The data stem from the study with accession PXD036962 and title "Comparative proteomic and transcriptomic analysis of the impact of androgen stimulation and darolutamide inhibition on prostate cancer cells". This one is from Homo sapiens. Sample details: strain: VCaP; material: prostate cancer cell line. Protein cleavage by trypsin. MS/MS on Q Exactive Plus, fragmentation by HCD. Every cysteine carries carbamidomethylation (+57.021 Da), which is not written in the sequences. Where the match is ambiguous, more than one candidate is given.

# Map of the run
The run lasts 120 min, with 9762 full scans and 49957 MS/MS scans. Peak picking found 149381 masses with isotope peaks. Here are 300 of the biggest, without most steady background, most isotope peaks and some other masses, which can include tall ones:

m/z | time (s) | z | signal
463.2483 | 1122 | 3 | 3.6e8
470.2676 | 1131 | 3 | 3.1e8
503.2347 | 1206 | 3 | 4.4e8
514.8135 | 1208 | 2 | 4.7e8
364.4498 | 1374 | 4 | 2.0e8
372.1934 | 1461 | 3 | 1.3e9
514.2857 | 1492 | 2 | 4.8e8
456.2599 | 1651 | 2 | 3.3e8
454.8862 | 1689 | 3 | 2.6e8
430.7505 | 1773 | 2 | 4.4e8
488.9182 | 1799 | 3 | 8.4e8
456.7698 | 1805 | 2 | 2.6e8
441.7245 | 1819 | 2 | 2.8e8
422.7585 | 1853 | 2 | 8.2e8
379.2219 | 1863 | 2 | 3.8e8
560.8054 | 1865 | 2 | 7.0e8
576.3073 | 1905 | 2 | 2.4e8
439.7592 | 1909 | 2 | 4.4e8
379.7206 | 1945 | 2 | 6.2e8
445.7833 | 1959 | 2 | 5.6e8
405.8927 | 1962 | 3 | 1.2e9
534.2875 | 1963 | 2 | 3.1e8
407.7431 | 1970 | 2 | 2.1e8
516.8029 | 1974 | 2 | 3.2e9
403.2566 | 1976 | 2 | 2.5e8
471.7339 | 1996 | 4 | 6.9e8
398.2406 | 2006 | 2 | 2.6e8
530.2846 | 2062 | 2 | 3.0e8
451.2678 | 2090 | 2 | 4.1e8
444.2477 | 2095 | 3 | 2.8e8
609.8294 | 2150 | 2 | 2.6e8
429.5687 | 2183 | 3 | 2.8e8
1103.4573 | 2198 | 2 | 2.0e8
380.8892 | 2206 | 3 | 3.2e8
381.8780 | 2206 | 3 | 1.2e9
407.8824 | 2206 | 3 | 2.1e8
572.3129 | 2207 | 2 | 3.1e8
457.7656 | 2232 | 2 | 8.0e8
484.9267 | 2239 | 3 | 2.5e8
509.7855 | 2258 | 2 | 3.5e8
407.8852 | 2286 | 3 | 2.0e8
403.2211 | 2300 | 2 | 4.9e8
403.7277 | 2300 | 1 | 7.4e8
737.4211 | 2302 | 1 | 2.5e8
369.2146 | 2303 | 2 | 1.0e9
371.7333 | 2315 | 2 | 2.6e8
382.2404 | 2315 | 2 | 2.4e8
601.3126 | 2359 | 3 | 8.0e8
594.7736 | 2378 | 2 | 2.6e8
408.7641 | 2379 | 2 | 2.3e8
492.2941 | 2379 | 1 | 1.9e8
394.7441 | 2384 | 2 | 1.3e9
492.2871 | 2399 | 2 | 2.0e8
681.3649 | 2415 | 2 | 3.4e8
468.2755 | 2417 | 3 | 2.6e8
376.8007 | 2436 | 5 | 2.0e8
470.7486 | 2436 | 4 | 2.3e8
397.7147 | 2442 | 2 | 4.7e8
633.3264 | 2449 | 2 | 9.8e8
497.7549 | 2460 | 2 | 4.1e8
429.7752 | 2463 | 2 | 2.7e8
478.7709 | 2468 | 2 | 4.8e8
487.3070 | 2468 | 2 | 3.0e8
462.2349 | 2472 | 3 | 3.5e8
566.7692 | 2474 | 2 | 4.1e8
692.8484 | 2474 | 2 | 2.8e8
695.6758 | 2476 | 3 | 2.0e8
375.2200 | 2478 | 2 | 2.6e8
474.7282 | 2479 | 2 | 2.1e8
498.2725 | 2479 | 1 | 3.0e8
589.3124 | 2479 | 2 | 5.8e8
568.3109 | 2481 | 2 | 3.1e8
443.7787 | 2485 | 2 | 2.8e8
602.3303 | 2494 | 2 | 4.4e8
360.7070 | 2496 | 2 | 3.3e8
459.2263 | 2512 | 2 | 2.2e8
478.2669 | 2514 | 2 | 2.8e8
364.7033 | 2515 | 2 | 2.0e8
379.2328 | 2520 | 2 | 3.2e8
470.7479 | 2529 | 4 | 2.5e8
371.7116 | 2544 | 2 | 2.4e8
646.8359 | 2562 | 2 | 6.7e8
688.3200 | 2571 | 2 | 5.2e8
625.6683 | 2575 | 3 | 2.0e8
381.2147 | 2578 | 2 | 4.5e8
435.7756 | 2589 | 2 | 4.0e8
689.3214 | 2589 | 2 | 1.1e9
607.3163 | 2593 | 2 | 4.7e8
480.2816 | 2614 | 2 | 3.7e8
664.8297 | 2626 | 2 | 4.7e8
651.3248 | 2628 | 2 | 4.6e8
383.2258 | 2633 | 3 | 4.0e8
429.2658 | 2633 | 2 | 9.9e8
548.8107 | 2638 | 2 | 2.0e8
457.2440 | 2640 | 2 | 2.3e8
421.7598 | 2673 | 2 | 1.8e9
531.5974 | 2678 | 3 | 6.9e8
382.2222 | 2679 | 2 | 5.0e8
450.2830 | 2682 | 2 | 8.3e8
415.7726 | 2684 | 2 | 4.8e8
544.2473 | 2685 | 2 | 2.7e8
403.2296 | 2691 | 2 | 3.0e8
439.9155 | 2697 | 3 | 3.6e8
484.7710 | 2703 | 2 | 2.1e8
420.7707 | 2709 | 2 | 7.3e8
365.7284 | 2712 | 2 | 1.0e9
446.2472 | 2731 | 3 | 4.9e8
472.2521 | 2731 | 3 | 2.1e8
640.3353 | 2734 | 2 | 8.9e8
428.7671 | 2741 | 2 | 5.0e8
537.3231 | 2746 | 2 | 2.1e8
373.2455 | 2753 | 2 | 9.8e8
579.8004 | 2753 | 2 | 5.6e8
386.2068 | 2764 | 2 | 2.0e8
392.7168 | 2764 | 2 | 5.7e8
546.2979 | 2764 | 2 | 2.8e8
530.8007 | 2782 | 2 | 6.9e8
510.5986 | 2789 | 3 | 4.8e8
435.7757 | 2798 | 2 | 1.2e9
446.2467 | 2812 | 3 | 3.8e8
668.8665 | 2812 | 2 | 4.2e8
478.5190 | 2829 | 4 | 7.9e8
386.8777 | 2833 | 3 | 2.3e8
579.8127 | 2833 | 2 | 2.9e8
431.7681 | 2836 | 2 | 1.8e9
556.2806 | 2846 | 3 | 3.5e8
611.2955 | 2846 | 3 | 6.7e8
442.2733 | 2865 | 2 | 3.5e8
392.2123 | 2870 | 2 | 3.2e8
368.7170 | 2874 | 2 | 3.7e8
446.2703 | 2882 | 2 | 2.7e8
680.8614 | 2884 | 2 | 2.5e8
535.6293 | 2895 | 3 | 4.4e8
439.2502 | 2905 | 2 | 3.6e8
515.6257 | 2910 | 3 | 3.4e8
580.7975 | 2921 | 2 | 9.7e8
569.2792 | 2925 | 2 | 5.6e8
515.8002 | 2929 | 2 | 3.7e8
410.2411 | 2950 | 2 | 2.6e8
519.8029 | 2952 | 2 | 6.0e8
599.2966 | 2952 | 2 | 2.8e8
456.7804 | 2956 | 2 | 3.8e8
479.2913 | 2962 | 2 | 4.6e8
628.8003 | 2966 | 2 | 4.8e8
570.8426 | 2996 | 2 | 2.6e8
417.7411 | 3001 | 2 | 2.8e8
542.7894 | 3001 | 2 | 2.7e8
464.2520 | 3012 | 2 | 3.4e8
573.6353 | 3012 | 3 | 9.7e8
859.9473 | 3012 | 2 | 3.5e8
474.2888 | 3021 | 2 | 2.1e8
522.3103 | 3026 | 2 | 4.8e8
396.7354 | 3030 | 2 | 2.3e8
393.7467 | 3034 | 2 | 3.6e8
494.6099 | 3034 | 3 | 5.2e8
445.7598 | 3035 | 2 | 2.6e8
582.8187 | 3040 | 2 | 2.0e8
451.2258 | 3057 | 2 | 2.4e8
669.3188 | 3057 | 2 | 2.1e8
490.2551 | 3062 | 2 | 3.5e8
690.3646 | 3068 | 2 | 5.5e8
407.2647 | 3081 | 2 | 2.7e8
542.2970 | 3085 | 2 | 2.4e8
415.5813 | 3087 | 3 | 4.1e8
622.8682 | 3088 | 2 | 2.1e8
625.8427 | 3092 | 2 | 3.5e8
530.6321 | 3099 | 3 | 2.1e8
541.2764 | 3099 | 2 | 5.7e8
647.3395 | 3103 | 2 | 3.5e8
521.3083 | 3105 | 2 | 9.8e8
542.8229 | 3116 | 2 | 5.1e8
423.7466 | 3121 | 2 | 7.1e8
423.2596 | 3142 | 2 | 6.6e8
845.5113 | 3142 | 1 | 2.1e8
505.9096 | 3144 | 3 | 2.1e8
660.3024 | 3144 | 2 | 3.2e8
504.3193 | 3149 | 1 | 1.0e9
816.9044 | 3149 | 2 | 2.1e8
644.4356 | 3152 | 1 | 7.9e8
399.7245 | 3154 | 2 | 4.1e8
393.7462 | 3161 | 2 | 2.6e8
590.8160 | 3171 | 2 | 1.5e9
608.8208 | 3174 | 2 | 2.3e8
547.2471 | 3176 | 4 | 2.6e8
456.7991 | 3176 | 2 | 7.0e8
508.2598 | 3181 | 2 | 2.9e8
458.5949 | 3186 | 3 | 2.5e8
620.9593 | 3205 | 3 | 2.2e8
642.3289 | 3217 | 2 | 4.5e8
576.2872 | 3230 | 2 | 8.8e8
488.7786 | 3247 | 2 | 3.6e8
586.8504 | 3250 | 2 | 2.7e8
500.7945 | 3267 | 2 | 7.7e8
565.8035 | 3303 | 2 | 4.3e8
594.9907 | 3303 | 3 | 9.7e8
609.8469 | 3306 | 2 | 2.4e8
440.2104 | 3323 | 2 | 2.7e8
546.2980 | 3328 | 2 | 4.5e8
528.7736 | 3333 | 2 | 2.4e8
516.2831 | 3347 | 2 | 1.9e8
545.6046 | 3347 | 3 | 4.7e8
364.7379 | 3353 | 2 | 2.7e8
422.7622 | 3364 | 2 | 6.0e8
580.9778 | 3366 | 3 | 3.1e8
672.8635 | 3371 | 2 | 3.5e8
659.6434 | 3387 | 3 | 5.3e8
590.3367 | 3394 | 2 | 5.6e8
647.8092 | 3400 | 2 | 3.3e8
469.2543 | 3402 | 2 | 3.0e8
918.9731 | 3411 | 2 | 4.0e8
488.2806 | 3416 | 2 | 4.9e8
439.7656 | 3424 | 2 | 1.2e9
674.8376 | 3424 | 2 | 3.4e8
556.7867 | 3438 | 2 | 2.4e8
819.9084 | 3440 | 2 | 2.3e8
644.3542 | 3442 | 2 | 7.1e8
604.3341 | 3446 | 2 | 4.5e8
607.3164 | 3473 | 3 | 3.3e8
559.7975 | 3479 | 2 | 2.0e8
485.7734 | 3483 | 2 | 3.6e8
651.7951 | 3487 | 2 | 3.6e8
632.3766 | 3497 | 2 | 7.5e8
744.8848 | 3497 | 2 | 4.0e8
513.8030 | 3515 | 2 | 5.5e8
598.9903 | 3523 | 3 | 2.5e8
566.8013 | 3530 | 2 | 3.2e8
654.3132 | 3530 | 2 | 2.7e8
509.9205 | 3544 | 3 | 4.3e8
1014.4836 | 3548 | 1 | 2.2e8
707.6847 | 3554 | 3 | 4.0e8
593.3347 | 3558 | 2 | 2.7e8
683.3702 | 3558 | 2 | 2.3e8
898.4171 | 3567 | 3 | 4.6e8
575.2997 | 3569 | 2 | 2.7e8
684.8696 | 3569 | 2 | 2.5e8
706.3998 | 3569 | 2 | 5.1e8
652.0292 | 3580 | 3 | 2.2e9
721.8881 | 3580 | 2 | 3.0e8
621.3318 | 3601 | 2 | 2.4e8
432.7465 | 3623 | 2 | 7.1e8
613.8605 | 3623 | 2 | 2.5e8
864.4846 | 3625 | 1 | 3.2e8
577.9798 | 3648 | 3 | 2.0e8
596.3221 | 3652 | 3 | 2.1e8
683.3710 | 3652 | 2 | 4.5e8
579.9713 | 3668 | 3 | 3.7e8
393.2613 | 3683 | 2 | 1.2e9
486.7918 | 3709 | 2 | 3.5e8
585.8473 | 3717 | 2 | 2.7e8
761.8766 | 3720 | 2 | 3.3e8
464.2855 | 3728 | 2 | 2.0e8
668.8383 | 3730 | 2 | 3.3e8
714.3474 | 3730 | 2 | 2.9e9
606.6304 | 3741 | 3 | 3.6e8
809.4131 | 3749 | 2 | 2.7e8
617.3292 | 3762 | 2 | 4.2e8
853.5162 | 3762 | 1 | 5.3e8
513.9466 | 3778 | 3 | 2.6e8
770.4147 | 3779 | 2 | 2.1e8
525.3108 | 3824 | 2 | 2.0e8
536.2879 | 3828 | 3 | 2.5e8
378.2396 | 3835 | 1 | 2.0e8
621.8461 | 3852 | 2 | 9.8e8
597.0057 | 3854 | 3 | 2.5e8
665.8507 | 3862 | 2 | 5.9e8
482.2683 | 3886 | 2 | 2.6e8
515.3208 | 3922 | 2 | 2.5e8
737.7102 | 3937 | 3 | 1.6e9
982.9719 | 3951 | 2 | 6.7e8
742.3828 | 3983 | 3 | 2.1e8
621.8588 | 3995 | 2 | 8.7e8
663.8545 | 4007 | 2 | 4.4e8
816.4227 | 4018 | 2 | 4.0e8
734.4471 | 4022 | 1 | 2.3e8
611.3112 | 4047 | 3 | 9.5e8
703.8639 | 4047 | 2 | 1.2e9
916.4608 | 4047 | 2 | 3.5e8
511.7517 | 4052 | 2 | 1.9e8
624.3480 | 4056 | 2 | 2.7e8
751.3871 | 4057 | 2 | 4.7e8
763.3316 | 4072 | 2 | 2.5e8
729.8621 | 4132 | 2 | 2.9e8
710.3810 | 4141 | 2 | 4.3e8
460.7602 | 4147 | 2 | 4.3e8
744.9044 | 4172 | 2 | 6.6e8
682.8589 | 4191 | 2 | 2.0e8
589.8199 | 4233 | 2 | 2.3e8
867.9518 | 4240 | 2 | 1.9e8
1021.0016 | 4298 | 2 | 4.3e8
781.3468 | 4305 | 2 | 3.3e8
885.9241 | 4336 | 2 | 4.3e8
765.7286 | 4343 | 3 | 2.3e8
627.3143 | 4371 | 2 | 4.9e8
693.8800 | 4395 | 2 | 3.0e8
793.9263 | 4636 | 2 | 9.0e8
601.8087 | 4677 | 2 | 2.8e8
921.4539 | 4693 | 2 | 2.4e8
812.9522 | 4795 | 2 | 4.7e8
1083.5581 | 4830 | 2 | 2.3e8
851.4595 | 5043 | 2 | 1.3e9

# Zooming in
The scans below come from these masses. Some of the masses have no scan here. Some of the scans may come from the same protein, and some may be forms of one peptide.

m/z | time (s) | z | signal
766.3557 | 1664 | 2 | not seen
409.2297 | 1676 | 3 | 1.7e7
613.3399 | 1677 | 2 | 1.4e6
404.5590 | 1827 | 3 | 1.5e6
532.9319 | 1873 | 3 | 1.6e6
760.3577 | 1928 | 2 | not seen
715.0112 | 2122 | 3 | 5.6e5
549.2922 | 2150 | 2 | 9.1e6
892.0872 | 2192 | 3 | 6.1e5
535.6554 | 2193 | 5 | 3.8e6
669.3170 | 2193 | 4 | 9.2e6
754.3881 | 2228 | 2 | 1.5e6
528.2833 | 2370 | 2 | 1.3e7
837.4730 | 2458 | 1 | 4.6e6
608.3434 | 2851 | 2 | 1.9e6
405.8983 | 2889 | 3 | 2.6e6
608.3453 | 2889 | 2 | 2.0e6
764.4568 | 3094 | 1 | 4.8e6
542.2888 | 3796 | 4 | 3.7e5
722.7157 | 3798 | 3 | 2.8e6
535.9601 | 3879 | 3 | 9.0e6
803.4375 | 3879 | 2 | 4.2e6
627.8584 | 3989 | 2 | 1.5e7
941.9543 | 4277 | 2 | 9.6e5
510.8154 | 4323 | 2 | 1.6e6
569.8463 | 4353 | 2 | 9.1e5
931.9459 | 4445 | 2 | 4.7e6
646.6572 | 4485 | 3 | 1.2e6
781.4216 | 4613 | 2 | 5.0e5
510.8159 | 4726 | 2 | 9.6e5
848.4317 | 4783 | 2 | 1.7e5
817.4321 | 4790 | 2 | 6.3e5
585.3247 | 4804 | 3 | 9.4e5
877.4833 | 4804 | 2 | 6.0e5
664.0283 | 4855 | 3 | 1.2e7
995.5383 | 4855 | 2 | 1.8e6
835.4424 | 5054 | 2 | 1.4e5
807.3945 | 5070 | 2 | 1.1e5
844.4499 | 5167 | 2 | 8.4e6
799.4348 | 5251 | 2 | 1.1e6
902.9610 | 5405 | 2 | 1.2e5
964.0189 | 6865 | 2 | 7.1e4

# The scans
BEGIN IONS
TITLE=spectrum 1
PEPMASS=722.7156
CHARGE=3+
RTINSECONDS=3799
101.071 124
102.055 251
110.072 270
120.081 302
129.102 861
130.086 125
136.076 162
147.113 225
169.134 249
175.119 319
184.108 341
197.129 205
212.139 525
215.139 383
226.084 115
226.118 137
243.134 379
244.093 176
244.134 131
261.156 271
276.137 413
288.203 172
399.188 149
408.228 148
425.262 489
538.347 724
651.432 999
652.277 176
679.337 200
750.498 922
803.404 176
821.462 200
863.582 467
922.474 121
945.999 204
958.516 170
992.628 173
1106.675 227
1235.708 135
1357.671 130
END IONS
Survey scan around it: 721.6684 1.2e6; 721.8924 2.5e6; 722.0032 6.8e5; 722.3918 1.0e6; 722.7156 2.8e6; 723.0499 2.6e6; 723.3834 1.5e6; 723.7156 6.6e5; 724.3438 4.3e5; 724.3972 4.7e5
Ions assigned: 175.119 (y1), 288.203 (y2), 425.262 (y3), 538.347 (y4), 651.432 (y5), 750.498 (y6), 863.582 (y7), 992.628 (y8), 1106.675 (y9), 1235.708 (y10), 945.999 (y16^2), 276.137 (b2), 652.277 (b11^2), 212.139 (b2-64), 169.134 (internal-PV-28), 197.129 (internal-PV), 215.139 (internal-EL-28), 243.134 (internal-EL), 244.093 (internal-DQ), 399.188 (internal-PVSD), 101.071 (imm(Q)), 102.055 (imm(E)), 110.072 (imm(H))
Putative peptide: M(+15.99)KPVSDQEENELVILHLR 99%

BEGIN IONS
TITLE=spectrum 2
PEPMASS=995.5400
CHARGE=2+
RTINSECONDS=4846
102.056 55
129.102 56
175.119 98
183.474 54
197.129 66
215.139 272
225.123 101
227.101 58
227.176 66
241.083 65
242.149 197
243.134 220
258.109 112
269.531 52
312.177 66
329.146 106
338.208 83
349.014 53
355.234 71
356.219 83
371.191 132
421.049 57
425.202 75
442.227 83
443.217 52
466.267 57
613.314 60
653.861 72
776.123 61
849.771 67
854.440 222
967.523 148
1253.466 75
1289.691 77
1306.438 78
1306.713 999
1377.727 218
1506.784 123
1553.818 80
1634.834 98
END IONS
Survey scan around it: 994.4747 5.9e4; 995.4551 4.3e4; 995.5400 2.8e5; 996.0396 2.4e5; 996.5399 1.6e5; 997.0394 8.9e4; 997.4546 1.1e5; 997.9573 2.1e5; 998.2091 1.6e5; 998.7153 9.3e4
Ions assigned: 175.119 (y1), 312.177 (y2), 854.440 (y7), 967.523 (y8), 1306.713 (y11), 653.861 (y11^2), 1377.727 (y12), 1506.784 (y13), 1634.834 (y14), 243.134 (b2), 356.219 (b3), 613.314 (b5), 1289.691 (y11-17), 225.123 (b2-18), 338.208 (b3-18), 466.267 (b4-18), 102.056 (a1), 215.139 (a2), 227.101 (internal-PE), 227.176 (internal-IL), 242.149 (internal-LQ), 258.109 (internal-QE), 329.146 (internal-QEA), 355.234 (internal-ILQ), 371.191 (internal-LQE), 442.227 (internal-LQEA)
Putative peptide: EILQEAPELITEQLAHR 99%

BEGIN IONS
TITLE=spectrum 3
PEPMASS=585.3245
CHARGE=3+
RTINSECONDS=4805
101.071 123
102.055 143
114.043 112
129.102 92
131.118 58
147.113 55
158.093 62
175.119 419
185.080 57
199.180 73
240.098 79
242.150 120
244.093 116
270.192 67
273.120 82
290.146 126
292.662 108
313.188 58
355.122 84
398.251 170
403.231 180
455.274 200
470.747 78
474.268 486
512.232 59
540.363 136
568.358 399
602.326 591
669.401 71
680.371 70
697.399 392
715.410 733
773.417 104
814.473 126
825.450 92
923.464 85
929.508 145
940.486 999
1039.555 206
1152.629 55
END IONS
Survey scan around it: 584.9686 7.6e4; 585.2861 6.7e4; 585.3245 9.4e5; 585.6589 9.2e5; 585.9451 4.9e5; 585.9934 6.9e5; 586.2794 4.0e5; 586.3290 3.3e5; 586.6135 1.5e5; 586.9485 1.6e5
Ions assigned: 175.119 (y1), 290.146 (y2), 403.231 (y3), 474.268 (y4), 602.326 (y5), 715.410 (y6), 814.473 (y7), 929.508 (y8), 270.192 (b2), 398.251 (b3), 455.274 (b4), 568.358 (b5), 697.399 (b6), 940.486 (b8), 470.747 (b8^2), 1039.555 (b9), 1152.629 (b10), 158.093 (y1-17), 273.120 (y2-17), 292.662 (y5-18^2), 680.371 (b6-17), 923.464 (b8-17), 540.363 (a5), 669.401 (a6), 242.150 (internal-LQ), 244.093 (internal-QD), 313.188 (internal-LQA), 101.071 (imm(Q)), 102.055 (imm(E))
Putative peptide: RLQGLEQDVLQAIDR 99%

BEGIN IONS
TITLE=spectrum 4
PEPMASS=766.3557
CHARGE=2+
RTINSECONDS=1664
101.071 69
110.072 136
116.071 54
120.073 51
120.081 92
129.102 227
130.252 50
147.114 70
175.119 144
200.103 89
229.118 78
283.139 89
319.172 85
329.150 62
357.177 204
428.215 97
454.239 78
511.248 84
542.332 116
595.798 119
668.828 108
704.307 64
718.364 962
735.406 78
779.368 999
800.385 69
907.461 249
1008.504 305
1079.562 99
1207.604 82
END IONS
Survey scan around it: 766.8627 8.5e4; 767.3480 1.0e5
Ions assigned: no assignments
Putative peptide: unidentified

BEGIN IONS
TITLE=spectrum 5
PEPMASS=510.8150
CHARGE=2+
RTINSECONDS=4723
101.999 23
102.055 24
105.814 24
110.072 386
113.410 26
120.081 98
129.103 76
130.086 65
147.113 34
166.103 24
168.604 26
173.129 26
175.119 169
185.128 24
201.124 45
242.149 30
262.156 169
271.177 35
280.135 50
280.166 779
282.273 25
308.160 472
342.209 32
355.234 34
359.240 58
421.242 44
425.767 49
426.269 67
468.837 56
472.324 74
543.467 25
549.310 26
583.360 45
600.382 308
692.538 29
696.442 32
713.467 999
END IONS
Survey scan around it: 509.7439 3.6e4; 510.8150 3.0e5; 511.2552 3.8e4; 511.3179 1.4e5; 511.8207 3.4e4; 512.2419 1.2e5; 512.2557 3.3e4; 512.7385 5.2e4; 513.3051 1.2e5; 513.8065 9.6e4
Ions assigned: 175.119 (y1), 472.324 (y4), 600.382 (y5), 713.467 (y6), 308.160 (b3), 421.242 (b4), 271.177 (y2-17), 583.360 (y5-17), 696.442 (y6-17), 280.166 (a3), 185.128 (internal-AI), 242.149 (internal-LQ), 426.269 (internal-LQAI)
Putative peptide: LPD(-18.01)LQAILR 85%; or anything else 15%

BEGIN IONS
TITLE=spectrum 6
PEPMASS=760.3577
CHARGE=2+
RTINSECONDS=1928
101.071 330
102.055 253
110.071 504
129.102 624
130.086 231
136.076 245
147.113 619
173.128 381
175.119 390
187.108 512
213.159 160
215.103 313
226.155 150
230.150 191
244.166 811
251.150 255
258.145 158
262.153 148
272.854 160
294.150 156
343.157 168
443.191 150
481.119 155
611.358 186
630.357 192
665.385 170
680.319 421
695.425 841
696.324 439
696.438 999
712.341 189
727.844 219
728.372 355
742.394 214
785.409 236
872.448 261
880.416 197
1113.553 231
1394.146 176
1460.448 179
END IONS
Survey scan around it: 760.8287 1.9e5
Ions assigned: 147.113 (y1), 244.166 (y2), 785.409 (y7), 872.448 (y8), 215.103 (b2), 343.157 (b3), 129.102 (y1-18), 130.086 (y1-17), 226.155 (y2-18), 1113.553 (y11-64), 187.108 (a2), 101.071 (imm(Q))
Putative peptide: DVQTGM(+15.99)SADNLQPK 90%

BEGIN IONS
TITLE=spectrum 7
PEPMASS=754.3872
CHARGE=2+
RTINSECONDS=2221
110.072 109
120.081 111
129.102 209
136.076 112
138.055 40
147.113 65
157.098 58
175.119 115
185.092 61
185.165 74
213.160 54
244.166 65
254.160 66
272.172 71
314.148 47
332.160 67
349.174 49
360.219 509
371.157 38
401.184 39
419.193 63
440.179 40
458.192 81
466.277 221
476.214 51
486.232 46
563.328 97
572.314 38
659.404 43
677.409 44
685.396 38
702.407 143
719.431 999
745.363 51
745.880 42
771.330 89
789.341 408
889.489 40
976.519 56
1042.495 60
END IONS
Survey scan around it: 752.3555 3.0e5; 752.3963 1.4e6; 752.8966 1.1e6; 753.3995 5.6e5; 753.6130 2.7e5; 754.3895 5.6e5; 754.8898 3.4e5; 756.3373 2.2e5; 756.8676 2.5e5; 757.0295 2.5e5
Ions assigned: 175.119 (y1), 272.172 (y2), 466.277 (y4), 719.431 (y6), 185.092 (b2), 332.160 (b3), 419.193 (b4), 476.214 (b5), 789.341 (b8), 1042.495 (b10), 254.160 (y2-18), 702.407 (y6-17), 314.148 (b3-18), 401.184 (b4-18), 771.330 (b8-18), 157.098 (a2), 745.880 (precursor-17^2), 371.157 (internal-GPTD), 486.232 (internal-PFSGP), 120.081 (imm(F))
Putative peptide: SPFSGPTDPRPPPR 99%

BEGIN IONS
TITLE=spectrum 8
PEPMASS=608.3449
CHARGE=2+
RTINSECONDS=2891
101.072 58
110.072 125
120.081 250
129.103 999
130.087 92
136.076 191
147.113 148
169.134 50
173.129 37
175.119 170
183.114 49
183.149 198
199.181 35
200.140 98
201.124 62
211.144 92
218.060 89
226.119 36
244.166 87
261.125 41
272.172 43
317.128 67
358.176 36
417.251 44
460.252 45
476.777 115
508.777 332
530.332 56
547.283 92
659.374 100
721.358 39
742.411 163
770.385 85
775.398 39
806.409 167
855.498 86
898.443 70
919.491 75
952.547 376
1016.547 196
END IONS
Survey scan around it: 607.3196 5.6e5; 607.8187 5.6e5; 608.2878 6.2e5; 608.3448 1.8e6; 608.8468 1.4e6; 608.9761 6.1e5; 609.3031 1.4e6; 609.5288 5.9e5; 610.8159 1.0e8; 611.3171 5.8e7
Ions assigned: 175.119 (y1), 417.251 (y3), 530.332 (y4), 659.374 (y5), 806.409 (y6), 919.491 (y7), 460.252 (y7^2), 1016.547 (y8), 508.777 (y8^2), 200.140 (b2), 742.411 (y6-64), 855.498 (y7-64), 952.547 (y8-64), 476.777 (y8-64^2), 183.114 (b2-17)
Putative peptide: AKPLM(+15.99)ELIER 99%

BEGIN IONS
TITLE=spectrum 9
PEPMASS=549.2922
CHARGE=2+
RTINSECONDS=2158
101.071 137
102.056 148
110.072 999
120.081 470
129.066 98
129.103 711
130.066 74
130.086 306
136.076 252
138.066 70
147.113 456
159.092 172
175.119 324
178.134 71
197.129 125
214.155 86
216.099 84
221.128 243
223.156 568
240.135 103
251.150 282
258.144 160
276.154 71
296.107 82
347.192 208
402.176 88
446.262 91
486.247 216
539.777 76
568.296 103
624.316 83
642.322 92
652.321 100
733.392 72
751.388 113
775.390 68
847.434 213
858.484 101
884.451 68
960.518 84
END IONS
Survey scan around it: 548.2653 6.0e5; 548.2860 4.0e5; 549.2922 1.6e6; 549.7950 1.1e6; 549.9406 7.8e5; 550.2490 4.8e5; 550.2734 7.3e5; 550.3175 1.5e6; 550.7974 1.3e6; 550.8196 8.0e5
Ions assigned: 147.113 (y1), 276.154 (y2), 347.192 (y3), 446.262 (y4), 733.392 (y6), 847.434 (y7), 960.518 (y8), 251.150 (b2), 652.321 (b5), 751.388 (b6), 129.103 (y1-18), 130.086 (y1-17), 258.144 (y2-18), 223.156 (a2), 216.099 (internal-NT), 402.176 (internal-NTW), 102.056 (imm(E)), 110.072 (imm(H)), 159.092 (imm(W))
Putative peptide: HINTWVAEK 99%

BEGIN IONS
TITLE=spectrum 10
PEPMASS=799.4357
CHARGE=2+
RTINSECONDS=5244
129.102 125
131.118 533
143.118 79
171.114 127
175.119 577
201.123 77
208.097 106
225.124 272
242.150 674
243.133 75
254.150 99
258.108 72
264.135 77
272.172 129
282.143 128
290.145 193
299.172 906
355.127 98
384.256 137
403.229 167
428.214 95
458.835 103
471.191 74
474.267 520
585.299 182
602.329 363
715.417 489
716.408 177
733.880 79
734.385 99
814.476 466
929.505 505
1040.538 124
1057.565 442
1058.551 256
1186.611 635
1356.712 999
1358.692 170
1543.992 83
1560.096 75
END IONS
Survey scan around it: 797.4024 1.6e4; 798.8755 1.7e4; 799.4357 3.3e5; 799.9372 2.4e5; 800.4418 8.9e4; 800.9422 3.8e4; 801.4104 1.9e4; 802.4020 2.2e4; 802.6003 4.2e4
Relative to scan 3, the neutral mass is about 156.09 Da lighter. Recurring here: that scan's y1, y2, y3, y4, y5, y6, y7 and y8. Shifted by that mass: that scan's b3 to 242.150 (b2 here), b4 to 299.172 (b3 here).
Ions assigned: 175.119 (y1), 290.145 (y2), 403.229 (y3), 474.267 (y4), 602.329 (y5), 715.417 (y6), 814.476 (y7), 929.505 (y8), 1057.565 (y9), 1186.611 (y10), 1356.712 (y12), 242.150 (b2), 299.172 (b3), 585.299 (y5-17), 1040.538 (y9-17), 733.880 (y13-18^2), 734.385 (y13-17^2), 225.124 (b2-17), 282.143 (b3-17), 143.118 (internal-GL-28), 171.114 (internal-GL), 243.133 (internal-LE), 258.108 (internal-EQ), 428.214 (internal-QGLE)
Putative peptide: LQGLEQDVLQAIDR 99%

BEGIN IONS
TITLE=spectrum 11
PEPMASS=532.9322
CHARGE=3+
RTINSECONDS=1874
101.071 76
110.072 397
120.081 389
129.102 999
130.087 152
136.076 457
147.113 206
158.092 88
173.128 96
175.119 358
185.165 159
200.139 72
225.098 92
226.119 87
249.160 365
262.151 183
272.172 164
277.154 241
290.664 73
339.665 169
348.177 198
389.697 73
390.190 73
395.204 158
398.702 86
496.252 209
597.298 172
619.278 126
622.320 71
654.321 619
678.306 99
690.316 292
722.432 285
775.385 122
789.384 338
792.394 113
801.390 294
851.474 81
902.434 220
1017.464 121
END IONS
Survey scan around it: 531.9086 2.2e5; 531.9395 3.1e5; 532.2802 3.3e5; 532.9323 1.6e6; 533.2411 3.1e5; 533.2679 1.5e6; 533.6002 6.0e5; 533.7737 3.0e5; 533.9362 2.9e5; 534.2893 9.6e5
Ions assigned: 175.119 (y1), 395.204 (y3), 496.252 (y4), 597.298 (y5), 654.321 (y6), 801.390 (y7), 902.434 (y8), 1017.464 (y9), 290.664 (b5^2), 348.177 (b6^2), 398.702 (b7^2), 158.092 (y1-17), 226.119 (b2-17), 339.665 (b6-17^2), 389.697 (b7-18^2), 390.190 (b7-17^2), 225.098 (internal-SH), 110.072 (imm(H)), 120.081 (imm(F)), 136.076 (imm(Y))
Putative peptide: KNISHDTFGTTYGR 99%

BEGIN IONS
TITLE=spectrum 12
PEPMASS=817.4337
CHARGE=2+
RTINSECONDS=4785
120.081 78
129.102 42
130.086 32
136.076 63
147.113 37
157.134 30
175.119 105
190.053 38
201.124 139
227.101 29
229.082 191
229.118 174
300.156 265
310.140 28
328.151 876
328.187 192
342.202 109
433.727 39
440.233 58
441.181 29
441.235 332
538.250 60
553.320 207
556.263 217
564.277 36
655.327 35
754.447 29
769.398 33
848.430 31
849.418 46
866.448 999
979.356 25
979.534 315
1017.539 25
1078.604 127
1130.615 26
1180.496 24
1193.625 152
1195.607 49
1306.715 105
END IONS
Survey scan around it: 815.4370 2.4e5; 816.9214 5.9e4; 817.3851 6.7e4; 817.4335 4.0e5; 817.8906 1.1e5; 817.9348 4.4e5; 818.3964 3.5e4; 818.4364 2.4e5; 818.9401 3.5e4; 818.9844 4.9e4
Ions assigned: 175.119 (y1), 440.233 (y3), 553.320 (y4), 769.398 (y6), 866.448 (y7), 433.727 (y7^2), 979.534 (y8), 1078.604 (y9), 1193.625 (y10), 1306.715 (y11), 229.082 (b2), 328.151 (b3), 441.235 (b4), 556.263 (b5), 655.327 (b6), 848.430 (y7-18), 849.418 (y7-17), 310.140 (b3-18), 538.250 (b5-18), 300.156 (a3), 201.124 (internal-LD-28), 229.118 (internal-LD), 328.187 (internal-VLD), 564.277 (internal-PTDIH)
Putative peptide: (+27.99)-EAVLDVIPTDIHQR 90%

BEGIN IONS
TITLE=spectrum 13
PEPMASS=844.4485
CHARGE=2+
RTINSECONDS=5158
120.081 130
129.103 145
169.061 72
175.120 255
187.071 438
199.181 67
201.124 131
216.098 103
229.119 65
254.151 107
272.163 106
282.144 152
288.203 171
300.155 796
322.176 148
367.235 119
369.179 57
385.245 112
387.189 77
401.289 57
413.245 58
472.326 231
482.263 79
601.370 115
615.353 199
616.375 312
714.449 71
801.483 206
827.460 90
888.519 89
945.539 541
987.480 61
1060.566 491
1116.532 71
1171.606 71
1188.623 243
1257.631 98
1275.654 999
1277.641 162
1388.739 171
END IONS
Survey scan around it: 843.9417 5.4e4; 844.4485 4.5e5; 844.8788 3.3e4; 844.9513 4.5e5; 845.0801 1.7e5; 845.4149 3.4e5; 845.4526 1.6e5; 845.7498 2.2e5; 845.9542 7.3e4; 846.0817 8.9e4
Ions assigned: 175.120 (y1), 288.203 (y2), 401.289 (y3), 472.326 (y4), 601.370 (y5), 714.449 (y6), 801.483 (y7), 888.519 (y8), 945.539 (y9), 1060.566 (y10), 1188.623 (y11), 1275.654 (y12), 1388.739 (y13), 187.071 (b2), 300.155 (b3), 413.245 (b4), 1171.606 (y11-17), 1257.631 (y12-18), 169.061 (b2-18), 282.144 (b3-18), 482.263 (b5-18), 272.163 (a3), 385.245 (a4), 201.124 (internal-IS), 216.098 (internal-SQ)
Putative peptide: EGLISQDGSSLEALLR 99%

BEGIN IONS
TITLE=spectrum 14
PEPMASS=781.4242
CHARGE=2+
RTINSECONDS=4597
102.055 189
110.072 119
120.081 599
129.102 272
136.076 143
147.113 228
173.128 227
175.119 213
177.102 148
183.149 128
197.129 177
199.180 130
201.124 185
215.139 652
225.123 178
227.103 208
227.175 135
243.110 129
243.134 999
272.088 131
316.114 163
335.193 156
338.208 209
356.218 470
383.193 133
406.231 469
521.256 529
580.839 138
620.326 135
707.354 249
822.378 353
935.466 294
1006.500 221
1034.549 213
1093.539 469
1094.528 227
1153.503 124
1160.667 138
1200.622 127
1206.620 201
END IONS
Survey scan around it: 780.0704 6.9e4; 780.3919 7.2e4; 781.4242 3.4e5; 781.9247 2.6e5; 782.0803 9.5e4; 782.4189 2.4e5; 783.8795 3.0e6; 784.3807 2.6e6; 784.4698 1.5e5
Ions assigned: 147.113 (y1), 335.193 (y3), 406.231 (y4), 521.256 (y5), 620.326 (y6), 707.354 (y7), 822.378 (y8), 935.466 (y9), 1006.500 (y10), 1093.539 (y11), 1206.620 (y12), 243.134 (b2), 356.218 (b3), 129.102 (y1-18), 225.123 (b2-18), 338.208 (b3-18), 102.055 (a1), 215.139 (a2), 173.128 (internal-LS-28), 199.180 (internal-LL-28), 201.124 (internal-LS), 227.175 (internal-LL)
Putative peptide: ELLLSAIDSVN(+0.98)ATSK 99%

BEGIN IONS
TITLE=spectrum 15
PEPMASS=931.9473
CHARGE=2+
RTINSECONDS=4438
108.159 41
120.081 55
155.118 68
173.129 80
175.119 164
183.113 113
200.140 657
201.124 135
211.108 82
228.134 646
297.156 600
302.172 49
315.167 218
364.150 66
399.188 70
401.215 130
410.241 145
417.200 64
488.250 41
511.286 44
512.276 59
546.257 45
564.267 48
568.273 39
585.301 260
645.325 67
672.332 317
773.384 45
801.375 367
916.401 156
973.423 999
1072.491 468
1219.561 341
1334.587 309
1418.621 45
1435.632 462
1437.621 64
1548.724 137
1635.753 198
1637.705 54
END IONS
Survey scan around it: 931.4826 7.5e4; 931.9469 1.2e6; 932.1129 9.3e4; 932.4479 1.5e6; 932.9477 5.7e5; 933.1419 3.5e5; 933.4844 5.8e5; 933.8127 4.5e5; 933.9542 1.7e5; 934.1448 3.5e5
Ions assigned: 175.119 (y1), 401.215 (y3), 488.250 (y4), 585.301 (y5), 672.332 (y6), 801.375 (y7), 916.401 (y8), 973.423 (y9), 1072.491 (y10), 1219.561 (y11), 1334.587 (y12), 1435.632 (y13), 1548.724 (y14), 1635.753 (y15), 228.134 (b2), 315.167 (b3), 568.273 (y5-17), 1418.621 (y13-17), 211.108 (b2-17), 297.156 (b3-18), 410.241 (b4-18), 511.286 (b5-18), 512.276 (b5-17), 773.384 (b7-18), 200.140 (a2), 173.129 (internal-LS-28), 183.113 (internal-LS-18), 201.124 (internal-LS), 302.172 (internal-SLT), 364.150 (internal-TDF), 417.200 (internal-SLTD), 120.081 (imm(F))
Putative peptide: NLSLTDFVGDESPSPER 99%

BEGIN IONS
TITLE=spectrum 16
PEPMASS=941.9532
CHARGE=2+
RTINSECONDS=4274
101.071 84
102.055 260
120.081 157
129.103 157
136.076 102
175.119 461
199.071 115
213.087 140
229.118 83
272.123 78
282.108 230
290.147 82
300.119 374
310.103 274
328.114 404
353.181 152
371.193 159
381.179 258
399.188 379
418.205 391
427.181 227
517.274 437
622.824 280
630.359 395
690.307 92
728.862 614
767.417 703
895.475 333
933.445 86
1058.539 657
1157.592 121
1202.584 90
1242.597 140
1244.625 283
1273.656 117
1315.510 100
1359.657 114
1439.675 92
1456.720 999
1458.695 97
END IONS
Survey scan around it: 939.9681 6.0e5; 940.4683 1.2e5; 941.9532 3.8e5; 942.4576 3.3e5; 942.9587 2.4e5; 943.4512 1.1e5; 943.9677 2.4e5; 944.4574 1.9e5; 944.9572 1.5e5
Ions assigned: 175.119 (y1), 290.147 (y2), 418.205 (y3), 517.274 (y4), 630.359 (y5), 767.417 (y6), 895.475 (y7), 1058.539 (y8), 622.824 (y10^2), 1359.657 (y11), 1456.720 (y12), 728.862 (y12^2), 199.071 (b2), 328.114 (b3), 427.181 (b4), 310.103 (b3-18), 300.119 (a3), 399.188 (a4), 933.445 (precursor-17^2), 213.087 (internal-PD), 229.118 (internal-EV), 690.307 (internal-PDSVYQ), 101.071 (imm(Q)), 102.055 (imm(E)), 136.076 (imm(Y))
Putative peptide: (-17.03)-QSEVPDSVYQHLVQDR 99%

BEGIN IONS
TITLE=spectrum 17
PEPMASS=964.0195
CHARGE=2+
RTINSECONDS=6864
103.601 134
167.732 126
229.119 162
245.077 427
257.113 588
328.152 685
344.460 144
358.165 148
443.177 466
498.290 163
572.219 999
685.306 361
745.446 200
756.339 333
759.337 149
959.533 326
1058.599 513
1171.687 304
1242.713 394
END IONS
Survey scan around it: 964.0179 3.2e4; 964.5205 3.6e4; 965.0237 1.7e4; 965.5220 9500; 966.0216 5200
Ions assigned: 745.446 (y6), 959.533 (y8), 1058.599 (y9), 1171.687 (y10), 1242.713 (y11), 257.113 (b2), 328.152 (b3), 443.177 (b4), 572.219 (b5), 685.306 (b6), 756.339 (b7), 229.119 (a2), 245.077 (internal-DE)
Putative peptide: (+27.99)-DLADELALVDVIEDKLK 90%

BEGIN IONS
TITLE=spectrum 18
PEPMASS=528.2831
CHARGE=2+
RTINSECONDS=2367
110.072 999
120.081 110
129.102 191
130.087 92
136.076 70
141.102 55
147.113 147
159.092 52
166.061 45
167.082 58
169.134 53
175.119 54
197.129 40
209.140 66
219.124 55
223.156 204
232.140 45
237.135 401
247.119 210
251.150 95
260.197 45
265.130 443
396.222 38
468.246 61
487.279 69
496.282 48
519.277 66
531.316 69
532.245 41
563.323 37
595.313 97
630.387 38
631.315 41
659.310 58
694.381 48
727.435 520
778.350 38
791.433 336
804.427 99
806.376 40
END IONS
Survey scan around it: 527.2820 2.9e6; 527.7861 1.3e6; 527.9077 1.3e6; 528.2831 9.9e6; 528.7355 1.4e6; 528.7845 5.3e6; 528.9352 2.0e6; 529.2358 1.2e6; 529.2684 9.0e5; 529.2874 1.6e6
Ions assigned: 147.113 (y1), 260.197 (y2), 595.313 (y5), 694.381 (y6), 791.433 (y7), 396.222 (y7^2), 265.130 (b2), 129.102 (y1-18), 130.087 (y1-17), 531.316 (y5-64), 727.435 (y7-64), 247.119 (b2-18), 631.315 (b6-18), 778.350 (b7-18), 237.135 (a2), 496.282 (precursor-64^2), 519.277 (precursor-18^2), 169.134 (internal-PV-28), 197.129 (internal-PV), 532.245 (internal-PVSTM(+15.99)), 110.072 (imm(H))
Putative peptide: (+27.99)-VHPVSTM(+15.99)IK 85%; or anything else 15%

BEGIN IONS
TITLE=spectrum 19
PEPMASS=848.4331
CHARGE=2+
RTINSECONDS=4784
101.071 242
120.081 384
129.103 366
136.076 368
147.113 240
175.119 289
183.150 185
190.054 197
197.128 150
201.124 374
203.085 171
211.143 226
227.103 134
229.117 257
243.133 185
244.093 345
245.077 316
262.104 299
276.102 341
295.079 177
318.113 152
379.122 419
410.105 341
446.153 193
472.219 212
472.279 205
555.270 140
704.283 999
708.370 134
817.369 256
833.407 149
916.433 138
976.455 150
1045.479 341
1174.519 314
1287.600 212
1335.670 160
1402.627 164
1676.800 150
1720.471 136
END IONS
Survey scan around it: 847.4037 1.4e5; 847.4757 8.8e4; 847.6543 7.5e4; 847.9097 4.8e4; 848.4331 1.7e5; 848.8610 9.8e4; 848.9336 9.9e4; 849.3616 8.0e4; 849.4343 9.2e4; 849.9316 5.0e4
Ions assigned: no assignments
Putative peptide: none found

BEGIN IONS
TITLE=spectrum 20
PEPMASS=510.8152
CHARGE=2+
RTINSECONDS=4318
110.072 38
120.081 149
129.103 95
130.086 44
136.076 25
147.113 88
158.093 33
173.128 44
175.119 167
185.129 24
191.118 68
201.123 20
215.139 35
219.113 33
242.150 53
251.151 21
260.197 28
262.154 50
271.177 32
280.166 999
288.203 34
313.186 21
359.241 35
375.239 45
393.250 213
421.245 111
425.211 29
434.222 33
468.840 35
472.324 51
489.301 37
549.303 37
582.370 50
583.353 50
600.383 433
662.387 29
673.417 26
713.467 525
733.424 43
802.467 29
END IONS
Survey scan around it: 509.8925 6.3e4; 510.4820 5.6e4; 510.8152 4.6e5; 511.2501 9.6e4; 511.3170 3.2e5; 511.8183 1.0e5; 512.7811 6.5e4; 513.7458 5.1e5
Same precursor as scan 5, but 7 min earlier. Shared peaks include that scan's b4, y1, y4, y5 and y6.
Ions assigned: 175.119 (y1), 288.203 (y2), 472.324 (y4), 600.383 (y5), 713.467 (y6), 421.245 (b4), 549.303 (b5), 733.424 (b7), 158.093 (y1-17), 271.177 (y2-17), 583.353 (y5-17), 280.166 (a3), 393.250 (a4), 185.129 (internal-AI), 242.150 (internal-LQ), 313.186 (internal-LQA)
Putative peptide: LPD(-18.01)LQAILR 85%; or anything else 15%

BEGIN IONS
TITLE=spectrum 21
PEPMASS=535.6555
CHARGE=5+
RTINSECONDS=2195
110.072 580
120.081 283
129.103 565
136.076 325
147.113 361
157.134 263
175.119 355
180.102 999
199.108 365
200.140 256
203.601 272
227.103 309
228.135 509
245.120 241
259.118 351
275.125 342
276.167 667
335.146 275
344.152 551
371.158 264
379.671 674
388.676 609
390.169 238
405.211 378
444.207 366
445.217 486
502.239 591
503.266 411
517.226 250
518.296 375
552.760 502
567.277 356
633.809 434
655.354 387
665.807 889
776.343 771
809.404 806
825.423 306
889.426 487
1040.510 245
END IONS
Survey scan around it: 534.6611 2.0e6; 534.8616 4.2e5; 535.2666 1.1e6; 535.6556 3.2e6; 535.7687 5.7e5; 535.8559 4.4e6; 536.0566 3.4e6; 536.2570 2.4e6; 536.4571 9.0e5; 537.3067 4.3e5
Ions assigned: 175.119 (y1), 276.167 (y2), 405.211 (y3), 518.296 (y4), 655.354 (y5), 552.760 (y9^2), 665.807 (y11^2), 444.207 (y11^3), 275.125 (b2), 517.226 (b4), 259.118 (b4^2), 776.343 (b7), 388.676 (b7^2), 889.426 (b8), 445.217 (b8^2), 502.239 (b9^2), 825.423 (y7-64), 1040.510 (y9-64), 633.809 (y11-64^2), 371.158 (b3-18), 344.152 (b6-18^2), 379.671 (b7-18^2), 199.108 (internal-PE-28), 200.140 (internal-IN-28), 227.103 (internal-PE), 228.135 (internal-IN), 110.072 (imm(H))
Putative peptide: HHNQSTAINLNNPESQSM(+15.99)HLETR 99%

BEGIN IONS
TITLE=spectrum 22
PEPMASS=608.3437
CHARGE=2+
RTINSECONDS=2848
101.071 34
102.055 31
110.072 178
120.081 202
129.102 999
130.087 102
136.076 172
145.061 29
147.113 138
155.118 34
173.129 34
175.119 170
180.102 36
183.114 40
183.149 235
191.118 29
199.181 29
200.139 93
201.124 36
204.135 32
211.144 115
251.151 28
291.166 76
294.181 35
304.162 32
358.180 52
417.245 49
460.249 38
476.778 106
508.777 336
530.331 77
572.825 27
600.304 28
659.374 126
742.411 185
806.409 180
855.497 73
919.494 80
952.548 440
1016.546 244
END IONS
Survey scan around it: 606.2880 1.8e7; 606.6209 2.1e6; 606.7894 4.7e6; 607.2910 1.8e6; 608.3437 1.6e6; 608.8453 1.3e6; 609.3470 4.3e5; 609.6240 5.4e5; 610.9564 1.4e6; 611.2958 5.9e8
The same precursor as scan 8. Recurring here: that scan's y3, y4, y5, y6, y7, y7^2, y8 and y8^2.
Ions assigned: 175.119 (y1), 304.162 (y2), 417.245 (y3), 530.331 (y4), 659.374 (y5), 806.409 (y6), 919.494 (y7), 460.249 (y7^2), 1016.546 (y8), 508.777 (y8^2), 572.825 (y9^2), 200.139 (b2), 742.411 (y6-64), 855.497 (y7-64), 952.548 (y8-64), 476.778 (y8-64^2), 183.114 (b2-17), 358.180 (internal-PLM(+15.99)), 600.304 (internal-PLM(+15.99)EL), 102.055 (imm(E))
Putative peptide: AKPLM(+15.99)ELIER 99%

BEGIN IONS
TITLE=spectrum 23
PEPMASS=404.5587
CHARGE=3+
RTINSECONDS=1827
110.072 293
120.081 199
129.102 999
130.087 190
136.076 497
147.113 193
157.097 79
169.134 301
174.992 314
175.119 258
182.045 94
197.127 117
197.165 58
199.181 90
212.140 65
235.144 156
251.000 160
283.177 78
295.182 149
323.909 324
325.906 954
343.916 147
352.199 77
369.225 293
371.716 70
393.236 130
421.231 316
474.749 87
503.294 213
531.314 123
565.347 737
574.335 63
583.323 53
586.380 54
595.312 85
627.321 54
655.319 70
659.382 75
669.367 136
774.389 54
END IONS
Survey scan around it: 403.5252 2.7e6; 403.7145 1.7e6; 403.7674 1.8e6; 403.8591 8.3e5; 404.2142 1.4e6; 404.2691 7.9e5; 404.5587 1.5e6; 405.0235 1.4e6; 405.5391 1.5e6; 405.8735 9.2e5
Ions assigned: 147.113 (y1), 595.312 (y5), 421.231 (b3), 129.102 (y1-18), 130.087 (y1-17), 531.314 (y5-64), 393.236 (a3), 110.072 (imm(H))
Putative peptide: (+27.99)-RVHPVSTM(+15.99)IK 30%; or anything else 70%

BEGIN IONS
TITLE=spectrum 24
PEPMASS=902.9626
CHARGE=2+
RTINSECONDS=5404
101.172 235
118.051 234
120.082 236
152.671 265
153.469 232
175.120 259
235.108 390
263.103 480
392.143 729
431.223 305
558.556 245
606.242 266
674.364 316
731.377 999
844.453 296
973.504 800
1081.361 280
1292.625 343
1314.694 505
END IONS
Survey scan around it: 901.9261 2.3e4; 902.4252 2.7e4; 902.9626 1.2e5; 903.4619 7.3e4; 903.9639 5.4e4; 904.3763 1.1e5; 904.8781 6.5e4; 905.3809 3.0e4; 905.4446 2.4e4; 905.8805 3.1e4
Ions assigned: 175.120 (y1), 674.364 (y6), 731.377 (y7), 844.453 (y8), 973.504 (y9), 1314.694 (y12), 263.103 (b2), 392.143 (b3), 606.242 (b5), 235.108 (a2), 120.082 (imm(F))
Putative peptide: DFEVDLLEIGGSQNLR 99%

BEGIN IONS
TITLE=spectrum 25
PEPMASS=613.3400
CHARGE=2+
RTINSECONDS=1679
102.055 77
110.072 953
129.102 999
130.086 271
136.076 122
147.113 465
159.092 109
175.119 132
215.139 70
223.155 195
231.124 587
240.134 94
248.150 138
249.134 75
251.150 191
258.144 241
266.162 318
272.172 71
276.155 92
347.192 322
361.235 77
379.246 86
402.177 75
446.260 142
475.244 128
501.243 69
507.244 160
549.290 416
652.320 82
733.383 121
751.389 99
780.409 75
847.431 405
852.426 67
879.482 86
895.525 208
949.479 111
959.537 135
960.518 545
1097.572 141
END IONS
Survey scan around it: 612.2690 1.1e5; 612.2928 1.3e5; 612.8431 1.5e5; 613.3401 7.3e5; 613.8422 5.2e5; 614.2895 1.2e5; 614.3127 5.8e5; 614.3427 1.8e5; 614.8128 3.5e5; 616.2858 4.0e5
Relative to scan 9, the neutral mass is about 128.10 Da heavier. Recurring here: that scan's y1, y2, y3, y4, y6, y7 and y8. Shifted by that mass: that scan's b2 to 379.246 (b3 here), b5 to 780.409 (b6 here), b6 to 879.482 (b7 here).
Ions assigned: 147.113 (y1), 276.155 (y2), 347.192 (y3), 446.260 (y4), 733.383 (y6), 847.431 (y7), 960.518 (y8), 1097.572 (y9), 549.290 (y9^2), 266.162 (b2), 379.246 (b3), 780.409 (b6), 879.482 (b7), 129.102 (y1-18), 130.086 (y1-17), 258.144 (y2-18), 248.150 (b2-18), 249.134 (b2-17), 361.235 (b3-18), 223.155 (internal-HI-28), 251.150 (internal-HI), 402.177 (internal-NTW), 501.243 (internal-NTWV), 102.055 (imm(E)), 110.072 (imm(H)), 159.092 (imm(W))
Putative peptide: KHINTWVAEK 99%

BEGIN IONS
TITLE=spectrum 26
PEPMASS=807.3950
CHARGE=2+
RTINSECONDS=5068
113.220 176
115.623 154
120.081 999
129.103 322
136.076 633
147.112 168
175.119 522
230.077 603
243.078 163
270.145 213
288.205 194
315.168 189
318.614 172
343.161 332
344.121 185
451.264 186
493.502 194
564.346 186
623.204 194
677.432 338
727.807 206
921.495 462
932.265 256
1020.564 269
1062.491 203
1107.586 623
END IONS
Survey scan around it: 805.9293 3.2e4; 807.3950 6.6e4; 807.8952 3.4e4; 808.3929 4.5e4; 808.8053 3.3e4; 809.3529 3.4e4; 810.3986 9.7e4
Ions assigned: 175.119 (y1), 288.205 (y2), 451.264 (y3), 564.346 (y4), 677.432 (y5), 921.495 (y7), 1020.564 (y8), 1107.586 (y9), 230.077 (b2), 344.121 (b3), 136.076 (imm(Y))
Putative peptide: NDNYSVEDLLYIR 99%

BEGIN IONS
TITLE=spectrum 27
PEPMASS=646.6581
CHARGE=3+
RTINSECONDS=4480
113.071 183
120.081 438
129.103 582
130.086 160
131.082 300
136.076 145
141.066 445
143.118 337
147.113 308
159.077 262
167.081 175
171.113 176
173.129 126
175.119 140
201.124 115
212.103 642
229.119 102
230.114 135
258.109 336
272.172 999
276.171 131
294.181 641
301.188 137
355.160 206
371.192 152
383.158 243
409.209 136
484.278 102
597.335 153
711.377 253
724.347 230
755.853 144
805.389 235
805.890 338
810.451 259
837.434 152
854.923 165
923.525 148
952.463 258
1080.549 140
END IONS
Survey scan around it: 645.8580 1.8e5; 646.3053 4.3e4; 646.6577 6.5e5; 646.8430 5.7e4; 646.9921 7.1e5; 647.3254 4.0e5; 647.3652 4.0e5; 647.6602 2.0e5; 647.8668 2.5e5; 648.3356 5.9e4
Ions assigned: 147.113 (y1), 294.181 (y2), 409.209 (y3), 724.347 (y6), 837.434 (y7), 952.463 (y8), 1080.549 (y9), 755.853 (y13^2), 805.389 (y14^2), 854.923 (y15^2), 159.077 (b2), 230.114 (b3), 129.103 (y1-18), 130.086 (y1-17), 276.171 (y2-18), 141.066 (b2-18), 212.103 (b3-18), 131.082 (a2), 143.118 (internal-AV-28), 171.113 (internal-AV), 173.129 (internal-LS-28), 201.124 (internal-LS), 229.119 (internal-DL), 383.158 (internal-VN(-17.03)GE), 120.081 (imm(F)), 805.890 (y14^2+i)
Putative peptide: GTAVVN(-17.03)GEFKDLSLDDFK 70%; or anything else 30%

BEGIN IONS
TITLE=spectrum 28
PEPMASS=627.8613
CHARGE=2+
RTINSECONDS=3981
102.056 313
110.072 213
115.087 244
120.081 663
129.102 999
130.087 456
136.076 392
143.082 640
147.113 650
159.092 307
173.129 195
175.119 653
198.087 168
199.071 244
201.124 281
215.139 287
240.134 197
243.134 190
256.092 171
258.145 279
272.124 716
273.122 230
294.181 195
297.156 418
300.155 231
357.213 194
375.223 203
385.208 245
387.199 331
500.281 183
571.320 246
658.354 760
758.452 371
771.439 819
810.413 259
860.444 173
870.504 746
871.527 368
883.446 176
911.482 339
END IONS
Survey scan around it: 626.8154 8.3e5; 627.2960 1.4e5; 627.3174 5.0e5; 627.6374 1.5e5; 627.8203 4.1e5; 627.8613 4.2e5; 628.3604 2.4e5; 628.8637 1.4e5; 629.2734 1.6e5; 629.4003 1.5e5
Ions assigned: 175.119 (y1), 387.199 (y3), 500.281 (y4), 571.320 (y5), 658.354 (y6), 771.439 (y7), 870.504 (y8), 143.082 (b2), 272.124 (b3), 385.208 (b4), 273.122 (y2-17), 115.087 (a2), 357.213 (a4), 102.056 (imm(E))
Putative peptide: AAEIVLSALPDR 99%

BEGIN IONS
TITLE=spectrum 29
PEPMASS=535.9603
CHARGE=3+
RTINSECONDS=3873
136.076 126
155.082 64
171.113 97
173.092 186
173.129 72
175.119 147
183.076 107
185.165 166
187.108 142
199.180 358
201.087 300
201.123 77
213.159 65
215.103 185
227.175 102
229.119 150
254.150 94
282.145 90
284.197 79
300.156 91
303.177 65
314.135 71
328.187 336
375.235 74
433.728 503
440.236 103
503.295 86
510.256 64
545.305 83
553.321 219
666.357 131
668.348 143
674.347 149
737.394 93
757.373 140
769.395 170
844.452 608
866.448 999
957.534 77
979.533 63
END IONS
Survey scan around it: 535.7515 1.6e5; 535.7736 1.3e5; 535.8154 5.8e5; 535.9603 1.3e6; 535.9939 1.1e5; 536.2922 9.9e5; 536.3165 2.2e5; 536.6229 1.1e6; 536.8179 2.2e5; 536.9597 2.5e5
Compared with scan 12, this peptide measures about 27.99 Da lighter. Shared peaks include scan 12's y1, y3, y4, y6, y7, y7^2 and y8. Moved by the same mass: scan 12's b2 to 201.087, b3 to 300.156.
Ions assigned: 175.119 (y1), 303.177 (y2), 440.236 (y3), 553.321 (y4), 668.348 (y5), 769.395 (y6), 866.448 (y7), 433.728 (y7^2), 979.533 (y8), 201.087 (b2), 300.156 (b3), 183.076 (b2-18), 282.145 (b3-18), 510.256 (b5-18), 173.092 (a2), 171.113 (internal-AV), 185.165 (internal-VL-28), 187.108 (internal-DV-28), 201.123 (internal-LD-28), 213.159 (internal-VL), 215.103 (internal-DV), 229.119 (internal-LD), 284.197 (internal-AVL), 314.135 (internal-PTD), 328.187 (internal-VLD)
Putative peptide: EAVLDVIPTDIHQR 99%

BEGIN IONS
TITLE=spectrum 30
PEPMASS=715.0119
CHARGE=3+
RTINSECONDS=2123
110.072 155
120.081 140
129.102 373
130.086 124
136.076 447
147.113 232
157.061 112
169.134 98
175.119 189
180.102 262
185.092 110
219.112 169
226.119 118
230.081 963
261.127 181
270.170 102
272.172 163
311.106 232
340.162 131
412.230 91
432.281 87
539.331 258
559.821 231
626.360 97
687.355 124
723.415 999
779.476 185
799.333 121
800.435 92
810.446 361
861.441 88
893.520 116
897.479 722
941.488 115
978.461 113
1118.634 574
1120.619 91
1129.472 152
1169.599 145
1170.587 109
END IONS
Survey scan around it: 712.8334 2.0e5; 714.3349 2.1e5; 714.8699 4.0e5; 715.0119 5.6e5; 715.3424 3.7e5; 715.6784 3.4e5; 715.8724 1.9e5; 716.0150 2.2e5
Ions assigned: 175.119 (y1), 272.172 (y2), 539.331 (y5), 270.170 (y5^2), 626.360 (y6), 723.415 (y7), 810.446 (y8), 897.479 (y9), 799.333 (b8), 110.072 (imm(H))
Putative peptide: SAPHSM(+15.99)TASSSSVSSPSPGLPR 90%
Probable co-eluting peptide: YM(+15.99)PQNPHIIATK (2+), giving 147.113 (y1), 311.106 (b2), 432.281 (y4), 779.476 (y7), 893.520 (y8), 1118.634 (y10)

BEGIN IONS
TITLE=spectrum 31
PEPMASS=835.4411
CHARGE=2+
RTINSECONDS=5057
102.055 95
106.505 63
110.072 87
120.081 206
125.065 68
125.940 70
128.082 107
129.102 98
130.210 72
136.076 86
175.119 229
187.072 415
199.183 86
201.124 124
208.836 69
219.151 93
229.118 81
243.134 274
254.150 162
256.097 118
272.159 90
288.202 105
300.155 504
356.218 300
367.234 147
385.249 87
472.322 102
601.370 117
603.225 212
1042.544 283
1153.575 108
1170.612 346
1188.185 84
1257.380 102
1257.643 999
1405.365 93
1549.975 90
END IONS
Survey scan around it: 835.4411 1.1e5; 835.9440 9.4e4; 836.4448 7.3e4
Against scan 13, this peptide measures about 18.01 Da lighter. Shared peaks include scan 13's b2, b3, y1, y2, y4 and y5. Shifted by that mass: scan 13's y10 to 1042.544, y11 to 1170.612, y12 to 1257.643.
Ions assigned: 175.119 (y1), 288.202 (y2), 472.322 (y4), 601.370 (y5), 1042.544 (y10), 1170.612 (y11), 1257.643 (y12), 187.072 (b2), 300.155 (b3), 1153.575 (y11-17), 102.055 (a1), 272.159 (a3), 201.124 (internal-IS), 243.134 (internal-LE)
Putative peptide: EGLISQD(-18.01)GSSLEALLR 65%; or EGLISQDGS(-18.01)SLEALLR 10%; or EGLISQDGSS(-18.01)LEALLR 10%; or anything else 15%

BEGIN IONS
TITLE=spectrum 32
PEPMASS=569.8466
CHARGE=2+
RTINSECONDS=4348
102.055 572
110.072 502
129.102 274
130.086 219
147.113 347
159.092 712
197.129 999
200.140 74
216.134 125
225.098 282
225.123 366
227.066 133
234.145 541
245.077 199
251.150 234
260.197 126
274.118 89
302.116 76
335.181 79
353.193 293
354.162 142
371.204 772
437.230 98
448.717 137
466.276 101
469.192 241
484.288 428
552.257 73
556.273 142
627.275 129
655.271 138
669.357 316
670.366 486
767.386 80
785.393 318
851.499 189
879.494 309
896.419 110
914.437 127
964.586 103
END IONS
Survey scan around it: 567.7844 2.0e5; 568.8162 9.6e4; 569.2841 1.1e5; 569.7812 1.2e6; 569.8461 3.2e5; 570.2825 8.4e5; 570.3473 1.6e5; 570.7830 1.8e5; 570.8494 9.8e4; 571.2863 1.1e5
Ions assigned: no assignments
Putative peptide: not identified

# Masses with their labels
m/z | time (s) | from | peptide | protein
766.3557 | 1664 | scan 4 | no label | -
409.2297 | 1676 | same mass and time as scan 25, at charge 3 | KHINTWVAEK | SERPINB6
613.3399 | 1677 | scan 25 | KHINTWVAEK | SERPINB6
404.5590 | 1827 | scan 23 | (+27.99)-RVHPVSTM(+15.99)IK (only a guess) | LDHA, if the peptide is right
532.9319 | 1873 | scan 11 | KNISHDTFGTTYGR | RPF2
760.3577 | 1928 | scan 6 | DVQTGM(+15.99)SADNLQPK | PRUNE2
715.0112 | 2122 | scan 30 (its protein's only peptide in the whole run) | SAPHSM(+15.99)TASSSSVSSPSPGLPR | PHF1 (rests on one peptide)
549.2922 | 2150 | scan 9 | HINTWVAEK | SERPINB6
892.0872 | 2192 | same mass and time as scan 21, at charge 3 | HHNQSTAINLNNPESQSM(+15.99)HLETR | EIF3A
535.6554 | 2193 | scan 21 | HHNQSTAINLNNPESQSM(+15.99)HLETR | EIF3A
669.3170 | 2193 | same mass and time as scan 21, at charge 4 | HHNQSTAINLNNPESQSM(+15.99)HLETR | EIF3A
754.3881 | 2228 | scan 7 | SPFSGPTDPRPPPR | RELA
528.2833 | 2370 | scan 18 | (+27.99)-VHPVSTM(+15.99)IK | LDHA
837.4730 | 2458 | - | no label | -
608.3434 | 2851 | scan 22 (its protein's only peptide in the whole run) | AKPLM(+15.99)ELIER | ECE1 (rests on one peptide)
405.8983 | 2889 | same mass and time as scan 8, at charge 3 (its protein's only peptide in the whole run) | AKPLM(+15.99)ELIER | ECE1 (rests on one peptide)
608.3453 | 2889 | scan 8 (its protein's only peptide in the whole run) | AKPLM(+15.99)ELIER | ECE1 (rests on one peptide)
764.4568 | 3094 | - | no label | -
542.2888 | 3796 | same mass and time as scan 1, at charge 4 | M(+15.99)KPVSDQEENELVILHLR | TBC1D4
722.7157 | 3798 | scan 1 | M(+15.99)KPVSDQEENELVILHLR | TBC1D4
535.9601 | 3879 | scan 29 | EAVLDVIPTDIHQR | FBP1
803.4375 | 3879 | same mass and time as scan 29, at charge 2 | EAVLDVIPTDIHQR | FBP1
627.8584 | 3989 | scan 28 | AAEIVLSALPDR | PRUNE2
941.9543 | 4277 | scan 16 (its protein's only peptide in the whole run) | (-17.03)-QSEVPDSVYQHLVQDR | RERE (rests on one peptide)
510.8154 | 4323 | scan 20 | LPD(-18.01)LQAILR | NCKIPSD
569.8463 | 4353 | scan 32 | no label | -
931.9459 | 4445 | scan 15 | NLSLTDFVGDESPSPER | PRUNE2
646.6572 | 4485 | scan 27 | GTAVVN(-17.03)GEFKDLSLDDFK (uncertain) | PRDX3, if the peptide is right
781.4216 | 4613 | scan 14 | ELLLSAIDSVN(+0.98)ATSK | NOP2
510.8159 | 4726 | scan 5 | LPD(-18.01)LQAILR | NCKIPSD
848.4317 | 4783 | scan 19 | no label | -
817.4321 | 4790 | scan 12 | (+27.99)-EAVLDVIPTDIHQR | FBP1
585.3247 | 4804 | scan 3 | RLQGLEQDVLQAIDR | NCKIPSD
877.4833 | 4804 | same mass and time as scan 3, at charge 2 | RLQGLEQDVLQAIDR | NCKIPSD
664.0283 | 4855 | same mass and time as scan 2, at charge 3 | EILQEAPELITEQLAHR | PRUNE2
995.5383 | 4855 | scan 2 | EILQEAPELITEQLAHR | PRUNE2
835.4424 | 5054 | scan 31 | EGLISQD(-18.01)GSSLEALLR (site uncertain) | DPF2
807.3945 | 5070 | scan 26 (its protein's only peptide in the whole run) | NDNYSVEDLLYIR | FAM151B (rests on one peptide)
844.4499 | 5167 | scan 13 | EGLISQDGSSLEALLR | DPF2
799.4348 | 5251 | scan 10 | LQGLEQDVLQAIDR | NCKIPSD
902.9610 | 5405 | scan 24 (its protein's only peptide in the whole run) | DFEVDLLEIGGSQNLR | ARL10 (rests on one peptide)
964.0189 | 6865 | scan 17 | (+27.99)-DLADELALVDVIEDKLK | LDHA

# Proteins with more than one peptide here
- Scans 2, 6, 15 and 28: 4 peptides of Protein prune homolog 2 (PRUNE2, Q8WUY3). These scans cover residues 151-167, 584-600, 1414-1427 and 2426-2437 of its 3088 residues.
- Scans 3, 5, 10 and 20: 3 peptides of NCK-interacting protein with SH3 domain (NCKIPSD, Q9NZQ3). These scans cover residues 55-69 and 680-688 of its 722 residues.
- Scans 9 and 25: 2 peptides of Serpin B6 (SERPINB6, P35237). These scans cover residues 132-141 of its 376 residues.
- Scans 17 and 18: 2 peptides of L-lactate dehydrogenase A chain (LDHA, P00338). These scans cover residues 43-59 and 270-278 of its 332 residues. Scan 23 may belong here too.